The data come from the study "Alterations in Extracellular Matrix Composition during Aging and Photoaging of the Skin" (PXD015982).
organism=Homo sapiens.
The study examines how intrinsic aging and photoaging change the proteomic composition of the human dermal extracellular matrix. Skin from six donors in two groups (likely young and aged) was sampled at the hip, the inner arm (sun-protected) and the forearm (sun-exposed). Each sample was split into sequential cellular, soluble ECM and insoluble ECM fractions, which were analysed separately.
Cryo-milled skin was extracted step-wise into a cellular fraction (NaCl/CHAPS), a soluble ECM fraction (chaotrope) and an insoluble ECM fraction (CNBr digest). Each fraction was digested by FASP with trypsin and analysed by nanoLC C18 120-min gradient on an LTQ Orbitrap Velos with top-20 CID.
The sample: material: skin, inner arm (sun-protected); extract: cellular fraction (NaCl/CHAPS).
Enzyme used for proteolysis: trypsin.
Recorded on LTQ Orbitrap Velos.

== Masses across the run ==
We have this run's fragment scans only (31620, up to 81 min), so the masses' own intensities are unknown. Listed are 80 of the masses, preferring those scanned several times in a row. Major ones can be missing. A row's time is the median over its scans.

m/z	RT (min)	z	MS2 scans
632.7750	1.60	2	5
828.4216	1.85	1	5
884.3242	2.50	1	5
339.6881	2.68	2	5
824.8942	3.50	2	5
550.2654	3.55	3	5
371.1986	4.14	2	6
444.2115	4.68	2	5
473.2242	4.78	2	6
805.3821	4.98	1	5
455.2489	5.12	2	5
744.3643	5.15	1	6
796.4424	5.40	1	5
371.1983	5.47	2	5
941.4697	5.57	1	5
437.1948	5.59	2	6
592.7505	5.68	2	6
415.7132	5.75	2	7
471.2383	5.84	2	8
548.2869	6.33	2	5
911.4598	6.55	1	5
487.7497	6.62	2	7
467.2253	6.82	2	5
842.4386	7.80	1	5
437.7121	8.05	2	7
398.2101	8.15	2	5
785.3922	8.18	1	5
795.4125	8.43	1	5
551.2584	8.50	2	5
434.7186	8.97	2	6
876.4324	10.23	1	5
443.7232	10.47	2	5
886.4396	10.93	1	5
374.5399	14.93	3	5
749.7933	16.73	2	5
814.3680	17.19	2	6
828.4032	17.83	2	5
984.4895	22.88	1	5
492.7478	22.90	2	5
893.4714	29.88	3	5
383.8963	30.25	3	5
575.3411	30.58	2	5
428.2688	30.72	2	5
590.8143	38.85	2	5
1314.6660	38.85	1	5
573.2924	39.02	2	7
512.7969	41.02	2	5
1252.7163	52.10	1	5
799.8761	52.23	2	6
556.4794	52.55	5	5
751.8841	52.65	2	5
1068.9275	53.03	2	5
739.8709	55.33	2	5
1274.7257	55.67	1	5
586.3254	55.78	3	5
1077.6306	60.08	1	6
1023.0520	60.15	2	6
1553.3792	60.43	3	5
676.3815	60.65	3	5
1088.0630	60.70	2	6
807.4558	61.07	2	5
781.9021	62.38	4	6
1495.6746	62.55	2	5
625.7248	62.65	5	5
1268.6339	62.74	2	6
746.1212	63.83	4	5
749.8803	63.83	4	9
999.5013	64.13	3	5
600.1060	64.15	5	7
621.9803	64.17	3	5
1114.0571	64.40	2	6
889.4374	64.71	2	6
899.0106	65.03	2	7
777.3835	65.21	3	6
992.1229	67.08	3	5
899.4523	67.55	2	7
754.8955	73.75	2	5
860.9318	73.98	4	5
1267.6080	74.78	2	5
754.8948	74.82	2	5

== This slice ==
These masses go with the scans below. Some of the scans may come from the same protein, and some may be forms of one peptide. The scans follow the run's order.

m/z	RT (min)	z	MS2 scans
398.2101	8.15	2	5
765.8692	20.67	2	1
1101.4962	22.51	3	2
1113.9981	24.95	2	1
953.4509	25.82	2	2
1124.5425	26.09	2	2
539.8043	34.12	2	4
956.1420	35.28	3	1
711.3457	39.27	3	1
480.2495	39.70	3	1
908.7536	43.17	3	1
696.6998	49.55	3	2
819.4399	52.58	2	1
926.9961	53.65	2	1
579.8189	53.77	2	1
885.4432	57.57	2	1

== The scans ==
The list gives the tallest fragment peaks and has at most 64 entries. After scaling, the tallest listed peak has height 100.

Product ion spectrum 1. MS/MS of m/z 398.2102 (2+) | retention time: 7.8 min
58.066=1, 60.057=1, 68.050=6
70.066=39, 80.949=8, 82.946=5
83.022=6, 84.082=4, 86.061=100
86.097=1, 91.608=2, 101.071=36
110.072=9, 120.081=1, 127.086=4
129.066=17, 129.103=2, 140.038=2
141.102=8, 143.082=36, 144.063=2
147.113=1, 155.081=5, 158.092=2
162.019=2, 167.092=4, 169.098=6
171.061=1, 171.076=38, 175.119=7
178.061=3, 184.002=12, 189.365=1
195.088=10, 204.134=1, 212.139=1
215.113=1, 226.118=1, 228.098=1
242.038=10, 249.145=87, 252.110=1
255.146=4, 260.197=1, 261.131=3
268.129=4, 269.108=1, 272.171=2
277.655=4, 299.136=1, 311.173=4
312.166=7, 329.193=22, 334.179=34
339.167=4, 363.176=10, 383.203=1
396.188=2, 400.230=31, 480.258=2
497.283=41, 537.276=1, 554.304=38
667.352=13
Peak annotations: 70.066: immonium P, 101.071: a2, 127.086: int(GP-CO), 129.066: b2, 141.102: int(PA-CO), 143.082: int(P(ox)G-CO), 155.081: int(GP), 158.092: y1-NH3, 169.098: int(PA), 171.076: int(P(ox)G), 175.119: y1, 226.118: int(GPA), 249.145: y5 2+, 255.146: y2-NH3, 268.129: int(P(ox)GP), 272.171: y2, 277.655: y6 2+, 299.136: b4, 312.166: y3-NH3, 329.193: y3, 334.179: y7 2+, 339.167: int(AP(ox)GP), 383.203: y4-NH3, 396.188: b5, 400.230: y4, 480.258: y5-NH3, 497.283: y5, 537.276: y6-NH3, 554.304: y6, 667.352: y7
Candidate sequences:
  GAP(ox)GPAGPR 0.90
From: Collagen alpha-1(III) chain (COL3A1, P02461)

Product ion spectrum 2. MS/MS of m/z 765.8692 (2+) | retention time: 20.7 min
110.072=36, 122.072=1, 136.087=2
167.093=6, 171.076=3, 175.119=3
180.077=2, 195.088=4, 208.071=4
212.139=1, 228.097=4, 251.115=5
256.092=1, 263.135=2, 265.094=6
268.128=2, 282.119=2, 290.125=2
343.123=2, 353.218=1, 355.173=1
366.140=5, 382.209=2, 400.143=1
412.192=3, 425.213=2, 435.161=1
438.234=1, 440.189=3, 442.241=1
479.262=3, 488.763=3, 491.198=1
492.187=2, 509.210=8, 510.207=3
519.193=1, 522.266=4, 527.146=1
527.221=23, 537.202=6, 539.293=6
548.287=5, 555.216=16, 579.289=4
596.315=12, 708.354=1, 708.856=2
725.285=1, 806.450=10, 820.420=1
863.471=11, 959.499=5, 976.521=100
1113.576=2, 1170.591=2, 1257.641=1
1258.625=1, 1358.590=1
Peak annotations: 110.072: immonium H, 167.093: int(GH-CO), 171.076: int(P(ox)G), 175.119: y1, 195.088: int(GH), 251.115: int(HP(ox)), 256.092: b3-H2O, 268.128: int(P(ox)GP), 282.119: int(SGH), 343.123: b4-H2O, 400.143: b5-H2O, 425.213: y4-NH3, 438.234: int(P(ox)GPIG), 442.241: y4, 488.763: y10 2+, 522.266: y5-NH3, 527.221: a6, 537.202: b6-H2O, 539.293: y5, 555.216: b6, 579.289: y6-NH3, 596.315: y6, 708.354: y15 2+, 725.285: b8, 806.450: y8, 863.471: y9, 959.499: y10-NH3, 976.521: y10, 1113.576: y11, 1170.591: y12, 1257.641: y13
Candidate sequences:
  DGTSGHP(ox)GPIGPP(ox)GPR 0.70
  something unlisted 0.30
From: Collagen alpha-1(III) chain (COL3A1, P02461), if the peptide is right

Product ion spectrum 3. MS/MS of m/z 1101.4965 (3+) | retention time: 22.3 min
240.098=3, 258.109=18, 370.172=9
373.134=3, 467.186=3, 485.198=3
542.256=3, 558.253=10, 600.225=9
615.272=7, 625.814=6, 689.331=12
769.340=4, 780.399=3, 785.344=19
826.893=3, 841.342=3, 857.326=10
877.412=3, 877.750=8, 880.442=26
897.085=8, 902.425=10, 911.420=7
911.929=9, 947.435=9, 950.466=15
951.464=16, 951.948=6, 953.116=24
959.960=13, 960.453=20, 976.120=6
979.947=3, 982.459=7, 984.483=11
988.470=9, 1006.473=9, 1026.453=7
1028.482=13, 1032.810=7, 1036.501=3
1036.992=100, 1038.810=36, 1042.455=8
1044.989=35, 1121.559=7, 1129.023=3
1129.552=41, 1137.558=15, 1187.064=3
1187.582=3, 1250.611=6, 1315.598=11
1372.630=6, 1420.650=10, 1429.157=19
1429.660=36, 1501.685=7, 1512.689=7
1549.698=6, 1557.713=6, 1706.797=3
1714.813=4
Peak annotations: 240.098: int(GSP(ox)-H2O), 258.109: int(GSP(ox)), 373.134: int(P(ox)GSD), 485.198: int(P(ox)GGP(ox)GS), 558.253: int(P(ox)GSDGK), 625.814: y13 2+, 780.399: y8, 902.425: y19-H2O 2+, 911.420: y19 2+, 911.929: y19 2+ isotope, 950.466: y10, 951.464: y10 isotope, 959.960: y20 2+, 960.453: y20 2+ isotope, 979.947: y21-NH3 2+, 988.470: y21 2+, 1028.482: y22-NH3 2+, 1036.992: y22 2+, 1129.552: y24 2+, 1187.064: y25 2+, 1250.611: y13, 1315.598: y28 2+, 1372.630: y30 2+, 1420.650: y31-NH3 2+, 1429.157: y31 2+, 1429.660: y31 2+ isotope, 1549.698: y34 2+
Candidate sequences:
  GM(ox)PGSP(ox)GGP(ox)GSDGKPGPP(ox)GSQGESGRP(ox)GPP(ox)GPSGPR 0.20
  GMP(ox)GSP(ox)GGP(ox)GSDGKPGPP(ox)GSQGESGRP(ox)GP(ox)PGPSGPR 0.15
  something unlisted 0.65
From: Collagen alpha-1(III) chain (COL3A1, P02461), if the peptide is right

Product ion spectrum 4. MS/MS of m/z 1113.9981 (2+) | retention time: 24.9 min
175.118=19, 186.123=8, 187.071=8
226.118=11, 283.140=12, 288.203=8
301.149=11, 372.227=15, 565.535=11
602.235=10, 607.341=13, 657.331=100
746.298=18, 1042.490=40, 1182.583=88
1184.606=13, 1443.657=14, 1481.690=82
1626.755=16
Peak annotations: 175.118: y1, 186.123: int(GK), 187.071: b2, 226.118: int(PGA), 301.149: int(DGK), 602.235: b6, 657.331: y7, 746.298: b8, 1182.583: y13, 1481.690: y16
Candidate sequences:
  GEDGKDGSP(ox)GEP(ox)GANGLPGAAGER 0.40
  something unlisted 0.60
From: Collagen alpha-1(III) chain (COL3A1, P02461), if the peptide is right

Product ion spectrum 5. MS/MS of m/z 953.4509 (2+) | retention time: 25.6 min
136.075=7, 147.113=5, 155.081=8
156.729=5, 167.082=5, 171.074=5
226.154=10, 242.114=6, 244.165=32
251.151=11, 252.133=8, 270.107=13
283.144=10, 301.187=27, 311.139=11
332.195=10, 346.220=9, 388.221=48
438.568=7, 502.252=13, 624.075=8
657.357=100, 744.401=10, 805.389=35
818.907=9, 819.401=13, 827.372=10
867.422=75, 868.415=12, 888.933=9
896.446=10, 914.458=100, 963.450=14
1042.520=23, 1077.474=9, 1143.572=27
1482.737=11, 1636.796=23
Peak annotations: 147.113: y1, 155.081: int(GP), 226.154: y2-H2O, 242.114: a3, 244.165: y2, 252.133: int(GPP), 270.107: b3, 301.187: y3, 388.221: y4, 657.357: y7, 744.401: y8, 818.907: y19 2+, 867.422: y20 2+, 896.446: y10-H2O, 914.458: y10, 1042.520: y12, 1143.572: y13, 1482.737: y17, 1636.796: y19
Candidate sequences:
  DGPPGPAGNTGAP(ox)GSP(ox)GVSGPK 0.70
  something unlisted 0.30
From: Collagen alpha-1(III) chain (COL3A1, P02461), if the peptide is right

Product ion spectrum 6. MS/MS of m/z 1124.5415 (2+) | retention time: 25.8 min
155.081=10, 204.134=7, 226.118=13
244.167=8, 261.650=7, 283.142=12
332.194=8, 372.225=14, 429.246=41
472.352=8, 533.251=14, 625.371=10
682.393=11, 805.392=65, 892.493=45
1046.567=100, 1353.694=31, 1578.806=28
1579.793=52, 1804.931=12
Peak annotations: 155.081: int(PG), 204.134: y2, 226.118: int(PGA), 283.142: int(GAPG), 372.225: y4, 429.246: y5, 533.251: int(PGAP(ox)GH), 625.371: y7, 682.393: y8, 892.493: y10, 1046.567: y12, 1353.694: y15, 1578.806: y18
Candidate sequences:
  GENGSPGAPGAP(ox)GHPGPP(ox)GPVGPAGK 0.35
  something unlisted 0.65
From: Collagen alpha-1(III) chain (COL3A1, P02461), if the peptide is right

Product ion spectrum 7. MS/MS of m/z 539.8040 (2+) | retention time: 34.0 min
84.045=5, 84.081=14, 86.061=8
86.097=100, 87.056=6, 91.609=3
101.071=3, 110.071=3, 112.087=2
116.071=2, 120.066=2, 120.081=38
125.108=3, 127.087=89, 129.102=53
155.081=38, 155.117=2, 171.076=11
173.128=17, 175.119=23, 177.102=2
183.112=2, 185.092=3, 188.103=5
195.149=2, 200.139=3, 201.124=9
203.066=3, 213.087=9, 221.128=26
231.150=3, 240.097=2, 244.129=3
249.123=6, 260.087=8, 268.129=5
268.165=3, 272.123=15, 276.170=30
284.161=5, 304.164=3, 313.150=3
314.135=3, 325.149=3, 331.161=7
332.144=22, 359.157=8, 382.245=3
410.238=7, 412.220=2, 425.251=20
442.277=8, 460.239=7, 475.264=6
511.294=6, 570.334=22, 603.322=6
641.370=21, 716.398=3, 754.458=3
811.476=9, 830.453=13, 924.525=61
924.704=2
Peak annotations: 86.097: immonium L/I, 112.087: immonium R-NH3, 127.087: a2, 155.081: b2, 171.076: int(P(ox)G), 175.119: y1, 268.129: b3, 268.165: int(PGL), 284.161: int(P(ox)GL), 325.149: b4, 412.220: int(P(ox)GLAG), 425.251: y4-NH3, 442.277: y4, 511.294: y11 2+, 570.334: y6, 641.370: y7, 754.458: y8, 811.476: y9, 924.525: y10
Candidate sequences:
  GPP(ox)GLAGAPGLR 0.90
From: Collagen alpha-1(III) chain (COL3A1, P02461)

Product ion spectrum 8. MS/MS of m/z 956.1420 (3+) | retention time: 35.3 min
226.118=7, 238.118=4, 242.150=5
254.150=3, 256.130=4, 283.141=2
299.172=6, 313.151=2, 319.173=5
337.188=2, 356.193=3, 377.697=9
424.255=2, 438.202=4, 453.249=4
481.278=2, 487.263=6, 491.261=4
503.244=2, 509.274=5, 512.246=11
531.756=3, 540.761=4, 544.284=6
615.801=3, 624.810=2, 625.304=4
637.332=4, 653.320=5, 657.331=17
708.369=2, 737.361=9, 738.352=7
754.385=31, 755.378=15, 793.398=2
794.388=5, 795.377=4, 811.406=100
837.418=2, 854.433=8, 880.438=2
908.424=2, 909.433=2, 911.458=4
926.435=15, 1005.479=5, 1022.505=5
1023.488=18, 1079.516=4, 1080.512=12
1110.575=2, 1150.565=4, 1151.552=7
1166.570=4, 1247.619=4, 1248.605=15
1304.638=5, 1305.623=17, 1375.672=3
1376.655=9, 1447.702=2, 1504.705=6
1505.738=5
Peak annotations: 283.141: int(GAPG), 377.697: y8 2+, 487.263: y5, 544.284: y6, 615.801: b14-H2O 2+, 624.810: b14 2+, 657.331: y7, 737.361: y8-NH3, 754.385: y8, 793.398: y9-H2O, 794.388: y9-NH3, 811.406: y9, 1248.605: b14, 1376.655: b16, 1447.702: b17
Candidate sequences:
  GDAGAP(ox)GERGPPGLAGAPGLRGGAGPP(ox)GPEGGK 0.20
  GDAGAPGERGPP(ox)GLAGAPGLRGGAGPP(ox)GPEGGK 0.20
  something unlisted 0.60
From: Collagen alpha-1(III) chain (COL3A1, P02461), if the peptide is right

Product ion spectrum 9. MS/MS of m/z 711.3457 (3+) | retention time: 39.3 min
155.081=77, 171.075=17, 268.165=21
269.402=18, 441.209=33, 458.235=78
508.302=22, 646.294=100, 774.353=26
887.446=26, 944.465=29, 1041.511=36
Peak annotations: 155.081: int(GP), 171.075: int(P(ox)G), 268.165: int(PGL), 441.209: y4-NH3, 458.235: y4, 646.294: y6, 774.353: y7, 887.446: y8, 944.465: y9, 1041.511: y10
Candidate sequences:
  GAAGPP(ox)GPP(ox)GAAGTPGLQGMPGER 0.30
  something unlisted 0.70
From: Collagen alpha-1(III) chain (COL3A1, P02461), if the peptide is right

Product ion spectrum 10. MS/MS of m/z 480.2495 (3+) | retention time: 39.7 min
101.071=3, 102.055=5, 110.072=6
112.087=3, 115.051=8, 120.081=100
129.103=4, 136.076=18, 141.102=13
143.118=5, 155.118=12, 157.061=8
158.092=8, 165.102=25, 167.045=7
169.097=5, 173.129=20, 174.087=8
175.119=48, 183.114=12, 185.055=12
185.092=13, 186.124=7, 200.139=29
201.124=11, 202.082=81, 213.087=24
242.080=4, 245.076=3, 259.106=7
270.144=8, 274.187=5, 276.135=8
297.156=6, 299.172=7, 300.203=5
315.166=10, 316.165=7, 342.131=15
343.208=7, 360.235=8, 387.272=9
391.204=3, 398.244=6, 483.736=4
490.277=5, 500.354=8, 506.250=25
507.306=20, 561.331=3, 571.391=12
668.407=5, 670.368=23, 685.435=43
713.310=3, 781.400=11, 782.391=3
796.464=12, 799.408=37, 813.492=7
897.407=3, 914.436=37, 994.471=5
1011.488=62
Peak annotations: 102.055: immonium E, 112.087: immonium R-NH3, 120.081: immonium F, 136.076: immonium Y, 158.092: y1-NH3, 173.129: a2, 174.087: int(SN-CO), 175.119: y1, 183.114: b2-H2O, 185.092: int(PD-CO), 201.124: b2, 202.082: int(SN), 213.087: int(PD), 245.076: int(DE), 297.156: b3-H2O, 315.166: b3, 342.131: int(PDE), 343.208: y2-NH3, 360.235: y2, 391.204: y5-H2O 2+, 490.277: y3-NH3, 506.250: y7 2+, 507.306: y3, 670.368: y4, 781.400: y5-H2O, 799.408: y5, 897.407: y6-NH3, 914.436: y6, 994.471: y7-NH3, 1011.488: y7
Candidate sequences:
  ISNIPDEYFK(cam)R 0.90
From: Lumican (LUM, P51884)

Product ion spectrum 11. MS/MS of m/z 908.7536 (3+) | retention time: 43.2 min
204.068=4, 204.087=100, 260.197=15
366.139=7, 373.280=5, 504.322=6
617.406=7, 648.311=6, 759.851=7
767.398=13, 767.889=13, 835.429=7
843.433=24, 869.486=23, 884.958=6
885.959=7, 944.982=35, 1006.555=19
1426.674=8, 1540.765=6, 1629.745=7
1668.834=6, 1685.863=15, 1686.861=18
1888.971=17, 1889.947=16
Peak annotations: 204.087: oxonium HexNAc, 260.197: y2, 366.139: oxonium HexHexNAc, 373.280: y3, 504.322: y4, 617.406: y5, 843.433: Y0 2+, 869.486: y7, 944.982: Y1 2+, 1006.555: y8, 1426.674: b12, 1685.863: Y0, 1686.861: Y0 isotope
Candidate sequences:
  YNTSTLHHDIMLLK plus an N-glycan near 1038 Da; its composition is open 0.90
From: Chymase (CMA1, P23946)

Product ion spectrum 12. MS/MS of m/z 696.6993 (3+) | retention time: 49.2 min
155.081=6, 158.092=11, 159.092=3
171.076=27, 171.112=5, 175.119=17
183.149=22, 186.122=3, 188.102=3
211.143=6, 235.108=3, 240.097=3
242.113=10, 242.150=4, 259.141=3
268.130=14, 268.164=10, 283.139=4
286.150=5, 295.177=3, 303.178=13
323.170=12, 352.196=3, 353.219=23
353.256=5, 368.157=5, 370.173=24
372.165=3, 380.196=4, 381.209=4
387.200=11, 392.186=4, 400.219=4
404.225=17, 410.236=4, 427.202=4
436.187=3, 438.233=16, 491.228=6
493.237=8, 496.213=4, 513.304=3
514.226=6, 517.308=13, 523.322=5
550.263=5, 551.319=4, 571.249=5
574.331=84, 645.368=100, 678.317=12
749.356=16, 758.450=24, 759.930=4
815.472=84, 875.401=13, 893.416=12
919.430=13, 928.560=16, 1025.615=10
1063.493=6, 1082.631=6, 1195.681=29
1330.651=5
Peak annotations: 155.081: int(GP), 158.092: y1-NH3, 171.076: int(P(ox)G), 171.112: int(LG), 175.119: y1, 183.149: int(PL-CO), 211.143: int(PL), 240.097: b3-H2O, 242.113: int(P(ox)GA), 242.150: int(GIA), 268.130: int(P(ox)GP), 268.164: int(GPL), 283.139: int(QGP), 286.150: y3-NH3, 303.178: y3, 323.170: int(PPGA), 368.157: b5-H2O, 370.173: int(P(ox)GAQ), 380.196: int(QGPP), 387.200: y4-NH3, 404.225: y4, 438.233: int(P(ox)GPLG), 496.213: b6-H2O, 513.304: y11 2+, 514.226: b6, 517.308: y5, 551.319: int(P(ox)GPLGI), 571.249: b7, 574.331: y6, 645.368: y7, 758.450: y8, 815.472: y9, 875.401: b11-H2O, 893.416: b11, 928.560: y10, 1025.615: y11, 1063.493: b13, 1082.631: y12, 1195.681: y13, 1330.651: b16
Candidate sequences:
  GSP(ox)GAQGPPGAP(ox)GPLGIAGITGAR 0.75
  something unlisted 0.25
From: Collagen alpha-1(III) chain (COL3A1, P02461), if the peptide is right

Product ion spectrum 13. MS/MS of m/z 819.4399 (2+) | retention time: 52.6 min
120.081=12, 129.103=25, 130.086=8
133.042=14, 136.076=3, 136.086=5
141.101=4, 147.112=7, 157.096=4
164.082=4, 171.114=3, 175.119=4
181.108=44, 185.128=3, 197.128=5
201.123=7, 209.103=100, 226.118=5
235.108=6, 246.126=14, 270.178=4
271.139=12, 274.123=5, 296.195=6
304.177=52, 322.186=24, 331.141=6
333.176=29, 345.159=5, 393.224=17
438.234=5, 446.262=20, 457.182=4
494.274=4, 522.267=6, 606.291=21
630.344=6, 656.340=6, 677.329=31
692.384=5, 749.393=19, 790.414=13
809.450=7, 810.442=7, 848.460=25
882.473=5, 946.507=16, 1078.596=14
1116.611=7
Peak annotations: 129.103: y1-H2O, 130.086: y1-NH3, 133.042: immonium C(cam), 147.112: y1, 157.096: int(GV), 171.114: int(GL), 181.108: a2, 185.128: int(AL), 209.103: b2, 246.126: int(C(cam)I-CO), 274.123: int(C(cam)I), 304.177: b3-H2O, 322.186: b3, 331.141: int(C(cam)IG), 333.176: y3, 345.159: int(IAC(cam)), 393.224: b4, 446.262: y4, 494.274: a5, 522.267: b5, 606.291: y5, 677.329: y6, 749.393: b8, 790.414: y7, 810.442: p-H2O 2+, 848.460: b9, 946.507: y9, 1116.611: y11
Candidate sequences:
  HALAEGLGVIAC(cam)IGEK 0.99
From: Triosephosphate isomerase (TPI1, P60174)

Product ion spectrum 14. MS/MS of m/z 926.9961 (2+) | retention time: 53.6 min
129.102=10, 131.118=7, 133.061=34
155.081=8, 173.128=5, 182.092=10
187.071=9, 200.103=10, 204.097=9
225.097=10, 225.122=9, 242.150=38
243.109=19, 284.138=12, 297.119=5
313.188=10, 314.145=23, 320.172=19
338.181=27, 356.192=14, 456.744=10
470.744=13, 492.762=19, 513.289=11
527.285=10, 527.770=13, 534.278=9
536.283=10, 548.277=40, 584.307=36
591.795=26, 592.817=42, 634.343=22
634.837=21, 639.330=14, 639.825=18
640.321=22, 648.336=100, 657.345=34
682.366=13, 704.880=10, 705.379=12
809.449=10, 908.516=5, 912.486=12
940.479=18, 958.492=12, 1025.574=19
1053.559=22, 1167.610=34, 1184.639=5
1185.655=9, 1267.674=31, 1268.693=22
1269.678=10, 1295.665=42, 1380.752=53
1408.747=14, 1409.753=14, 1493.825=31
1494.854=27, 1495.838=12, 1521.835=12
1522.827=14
Peak annotations: 133.061: y1, 173.128: a2, 187.071: y2-NH3, 200.103: int(QA), 204.097: y2, 225.097: int(SH), 242.150: int(QI), 243.109: int(NQ), 284.138: int(PW), 313.188: int(LQA), 314.145: y3-H2O, 320.172: b3-H2O, 338.181: b3, 356.192: int(INQ), 470.744: b7 2+, 527.285: b8 2+, 584.307: b9 2+, 639.330: b5-H2O, 639.825: b10-NH3 2+, 640.321: b5-NH3, 648.336: b10 2+, 657.345: b5, 704.880: b11 2+, 705.379: b11 2+ isotope, 912.486: a7, 940.479: b7, 1025.574: a8, 1053.559: b8, 1167.610: b9, 1267.674: a10, 1295.665: b10, 1380.752: a11, 1408.747: b11, 1409.753: b11 isotope, 1521.835: b12, 1522.827: b12 isotope
Candidate sequences:
  ISHYRPWINQILQAN 0.99
From: Chymase (CMA1, P23946)

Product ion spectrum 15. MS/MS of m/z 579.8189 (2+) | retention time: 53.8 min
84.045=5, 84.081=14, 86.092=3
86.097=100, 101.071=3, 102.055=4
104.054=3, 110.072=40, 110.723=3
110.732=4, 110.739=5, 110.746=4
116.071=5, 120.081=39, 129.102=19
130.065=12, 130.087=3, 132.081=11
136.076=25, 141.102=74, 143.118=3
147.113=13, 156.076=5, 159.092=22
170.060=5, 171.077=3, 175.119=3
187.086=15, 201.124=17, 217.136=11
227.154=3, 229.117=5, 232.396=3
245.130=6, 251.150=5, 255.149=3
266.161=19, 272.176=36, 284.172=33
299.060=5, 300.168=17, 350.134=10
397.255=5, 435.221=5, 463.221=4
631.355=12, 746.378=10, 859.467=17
Peak annotations: 84.081: immonium K-NH3, 86.097: immonium L/I, 110.072: immonium H, 129.102: y1-H2O, 130.087: y1-NH3, 136.076: immonium Y, 147.113: y1, 159.092: immonium W, 201.124: int(LD-CO), 229.117: int(LD), 251.150: int(LH), 266.161: y2-H2O, 272.176: a2, 284.172: y2, 300.168: b2, 350.134: int(DAY), 397.255: y3, 463.221: int(LDAY), 631.355: y5, 746.378: y6, 859.467: y7
Candidate sequences:
  LWLDAYLHK 0.98
From: Acyl-CoA 6-desaturase (FADS2, O95864)

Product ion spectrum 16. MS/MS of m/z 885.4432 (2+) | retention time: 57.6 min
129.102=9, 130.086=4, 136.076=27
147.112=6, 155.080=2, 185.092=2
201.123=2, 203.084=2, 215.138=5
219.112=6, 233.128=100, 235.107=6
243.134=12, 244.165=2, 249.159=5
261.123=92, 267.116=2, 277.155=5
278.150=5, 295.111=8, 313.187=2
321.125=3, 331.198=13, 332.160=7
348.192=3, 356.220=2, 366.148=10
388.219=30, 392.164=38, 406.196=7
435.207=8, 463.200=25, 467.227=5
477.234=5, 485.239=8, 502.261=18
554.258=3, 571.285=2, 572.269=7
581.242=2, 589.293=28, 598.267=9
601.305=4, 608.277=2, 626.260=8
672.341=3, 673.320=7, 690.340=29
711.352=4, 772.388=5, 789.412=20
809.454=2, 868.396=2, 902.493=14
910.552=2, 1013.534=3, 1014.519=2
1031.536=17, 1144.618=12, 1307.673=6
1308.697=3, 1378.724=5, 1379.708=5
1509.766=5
Peak annotations: 129.102: y1-H2O, 130.086: y1-NH3, 136.076: immonium Y, 147.112: y1, 155.080: int(GP), 185.092: int(PS), 201.123: int(VT), 203.084: int(MA), 215.138: int(LE-CO), 233.128: a2, 235.107: int(AY), 243.134: int(LE), 249.159: int(YL-CO), 261.123: b2, 267.116: int(YM-CO), 277.155: int(YL), 295.111: int(YM), 313.187: y3-H2O, 331.198: y3, 348.192: int(AYL), 356.220: int(LEI), 366.148: int(YMA), 388.219: y4, 392.164: b3, 406.196: int(YLE), 435.207: a4, 463.200: b4, 477.234: int(AYLE), 485.239: y5-NH3, 502.261: y5, 571.285: y6-H2O, 572.269: y6-NH3, 589.293: y6, 598.267: a5, 626.260: b5, 673.320: y7-NH3, 690.340: y7, 772.388: y8-NH3, 789.412: y8, 868.396: b7, 902.493: y9, 1013.534: y10-H2O, 1014.519: y10-NH3, 1031.536: y10, 1144.618: y11, 1307.673: y12, 1378.724: y13, 1509.766: y14
Candidate sequences:
  PYMAYLEIVTSNGPSK 0.99
From: Chymase (CMA1, P23946)

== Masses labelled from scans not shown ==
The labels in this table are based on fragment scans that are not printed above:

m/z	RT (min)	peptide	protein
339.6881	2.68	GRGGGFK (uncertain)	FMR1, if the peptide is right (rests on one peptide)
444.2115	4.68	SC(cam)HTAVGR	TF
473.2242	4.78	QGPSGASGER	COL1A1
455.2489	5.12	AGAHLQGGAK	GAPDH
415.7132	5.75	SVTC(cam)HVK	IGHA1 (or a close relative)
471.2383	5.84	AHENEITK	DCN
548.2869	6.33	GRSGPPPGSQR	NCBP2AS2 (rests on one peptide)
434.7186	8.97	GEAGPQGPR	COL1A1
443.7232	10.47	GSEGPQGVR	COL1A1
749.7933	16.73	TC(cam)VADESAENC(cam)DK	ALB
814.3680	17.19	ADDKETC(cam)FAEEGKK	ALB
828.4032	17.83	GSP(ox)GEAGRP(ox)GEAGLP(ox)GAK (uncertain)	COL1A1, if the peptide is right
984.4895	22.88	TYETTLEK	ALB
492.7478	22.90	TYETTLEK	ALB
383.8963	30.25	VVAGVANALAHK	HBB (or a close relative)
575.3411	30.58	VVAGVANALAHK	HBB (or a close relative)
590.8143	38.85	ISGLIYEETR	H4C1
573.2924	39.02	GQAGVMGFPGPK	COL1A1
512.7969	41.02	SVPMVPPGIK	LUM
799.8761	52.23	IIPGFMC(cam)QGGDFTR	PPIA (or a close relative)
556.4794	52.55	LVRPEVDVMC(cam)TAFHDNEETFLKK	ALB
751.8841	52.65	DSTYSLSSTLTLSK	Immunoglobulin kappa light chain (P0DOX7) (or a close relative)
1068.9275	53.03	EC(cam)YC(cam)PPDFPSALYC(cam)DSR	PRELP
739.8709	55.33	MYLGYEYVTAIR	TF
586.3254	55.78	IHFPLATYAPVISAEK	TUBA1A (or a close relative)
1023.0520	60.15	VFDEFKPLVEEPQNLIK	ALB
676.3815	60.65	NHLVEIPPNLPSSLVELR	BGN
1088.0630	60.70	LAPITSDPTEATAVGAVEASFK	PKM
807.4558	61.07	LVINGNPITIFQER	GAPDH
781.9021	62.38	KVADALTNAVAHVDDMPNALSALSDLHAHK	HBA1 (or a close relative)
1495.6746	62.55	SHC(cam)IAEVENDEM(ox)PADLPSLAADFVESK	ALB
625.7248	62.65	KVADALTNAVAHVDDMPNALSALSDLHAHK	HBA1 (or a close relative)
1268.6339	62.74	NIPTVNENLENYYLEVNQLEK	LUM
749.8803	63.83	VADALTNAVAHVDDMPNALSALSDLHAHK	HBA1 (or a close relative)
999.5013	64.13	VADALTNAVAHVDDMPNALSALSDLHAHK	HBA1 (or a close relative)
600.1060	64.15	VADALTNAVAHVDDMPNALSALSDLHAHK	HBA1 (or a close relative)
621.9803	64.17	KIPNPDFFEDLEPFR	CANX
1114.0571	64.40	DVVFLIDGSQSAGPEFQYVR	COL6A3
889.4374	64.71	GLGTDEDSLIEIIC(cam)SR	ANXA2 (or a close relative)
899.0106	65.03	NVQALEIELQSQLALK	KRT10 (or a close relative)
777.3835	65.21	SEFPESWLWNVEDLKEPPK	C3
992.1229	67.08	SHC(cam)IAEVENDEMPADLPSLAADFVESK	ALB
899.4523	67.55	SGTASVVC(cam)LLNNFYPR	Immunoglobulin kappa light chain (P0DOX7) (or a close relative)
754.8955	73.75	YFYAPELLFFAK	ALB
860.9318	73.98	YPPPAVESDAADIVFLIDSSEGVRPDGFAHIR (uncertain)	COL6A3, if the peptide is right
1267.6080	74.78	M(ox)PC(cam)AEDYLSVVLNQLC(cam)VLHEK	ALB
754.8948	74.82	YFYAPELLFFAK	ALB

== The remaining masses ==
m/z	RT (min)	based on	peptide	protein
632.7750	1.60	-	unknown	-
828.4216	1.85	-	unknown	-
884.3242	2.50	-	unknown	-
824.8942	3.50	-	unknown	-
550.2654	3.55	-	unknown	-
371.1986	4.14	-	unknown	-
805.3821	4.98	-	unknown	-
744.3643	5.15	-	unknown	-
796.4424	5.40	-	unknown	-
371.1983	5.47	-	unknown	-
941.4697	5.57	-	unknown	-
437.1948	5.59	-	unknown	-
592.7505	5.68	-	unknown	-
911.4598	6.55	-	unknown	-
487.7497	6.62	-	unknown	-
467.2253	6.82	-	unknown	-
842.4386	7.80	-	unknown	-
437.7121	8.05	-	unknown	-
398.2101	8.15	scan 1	GAP(ox)GPAGPR	COL3A1
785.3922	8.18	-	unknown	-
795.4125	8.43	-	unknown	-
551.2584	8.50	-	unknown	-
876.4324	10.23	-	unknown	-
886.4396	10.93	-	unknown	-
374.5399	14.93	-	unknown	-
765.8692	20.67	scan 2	DGTSGHP(ox)GPIGPP(ox)GPR (uncertain)	COL3A1, if the peptide is right
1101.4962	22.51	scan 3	GM(ox)PGSP(ox)GGP(ox)GSDGKPGPP(ox)GSQGESGRP(ox)GPP(ox)GPSGPR (only a guess)	COL3A1, if the peptide is right
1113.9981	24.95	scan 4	GEDGKDGSP(ox)GEP(ox)GANGLPGAAGER (only a guess)	COL3A1, if the peptide is right
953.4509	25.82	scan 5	DGPPGPAGNTGAP(ox)GSP(ox)GVSGPK (uncertain)	COL3A1, if the peptide is right
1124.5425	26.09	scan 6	GENGSPGAPGAP(ox)GHPGPP(ox)GPVGPAGK (only a guess)	COL3A1, if the peptide is right
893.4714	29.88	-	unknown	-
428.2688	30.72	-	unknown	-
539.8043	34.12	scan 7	GPP(ox)GLAGAPGLR	COL3A1
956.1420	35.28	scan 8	GDAGAP(ox)GERGPPGLAGAPGLRGGAGPP(ox)GPEGGK (only a guess)	COL3A1, if the peptide is right
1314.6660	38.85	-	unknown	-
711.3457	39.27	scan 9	GAAGPP(ox)GPP(ox)GAAGTPGLQGMPGER (only a guess)	COL3A1, if the peptide is right
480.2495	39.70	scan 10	ISNIPDEYFK(cam)R	LUM
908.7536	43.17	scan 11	YNTSTLHHDIMLLK carrying about 1038 Da of N-glycan of unsettled composition	CMA1
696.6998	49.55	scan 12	GSP(ox)GAQGPPGAP(ox)GPLGIAGITGAR (uncertain)	COL3A1, if the peptide is right
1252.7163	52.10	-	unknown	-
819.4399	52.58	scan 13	HALAEGLGVIAC(cam)IGEK	TPI1
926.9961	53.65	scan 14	ISHYRPWINQILQAN	CMA1
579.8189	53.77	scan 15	LWLDAYLHK	FADS2
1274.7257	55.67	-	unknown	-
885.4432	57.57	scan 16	PYMAYLEIVTSNGPSK	CMA1
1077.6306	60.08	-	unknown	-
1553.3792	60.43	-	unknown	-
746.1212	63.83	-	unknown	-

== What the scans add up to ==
- Scans 1 and 7: 2 peptides of Collagen alpha-1(III) chain (COL3A1, P02461). These scans cover residues 510-518 and 684-695 of its 1466 residues. Scans 2, 3, 4, 5, 6, 8, 9 and 12 may belong here too.
- Scans 11, 14 and 16: 3 peptides of Chymase (CMA1, P23946). These scans cover residues 34-49, 102-115 and 233-247 of its 247 residues.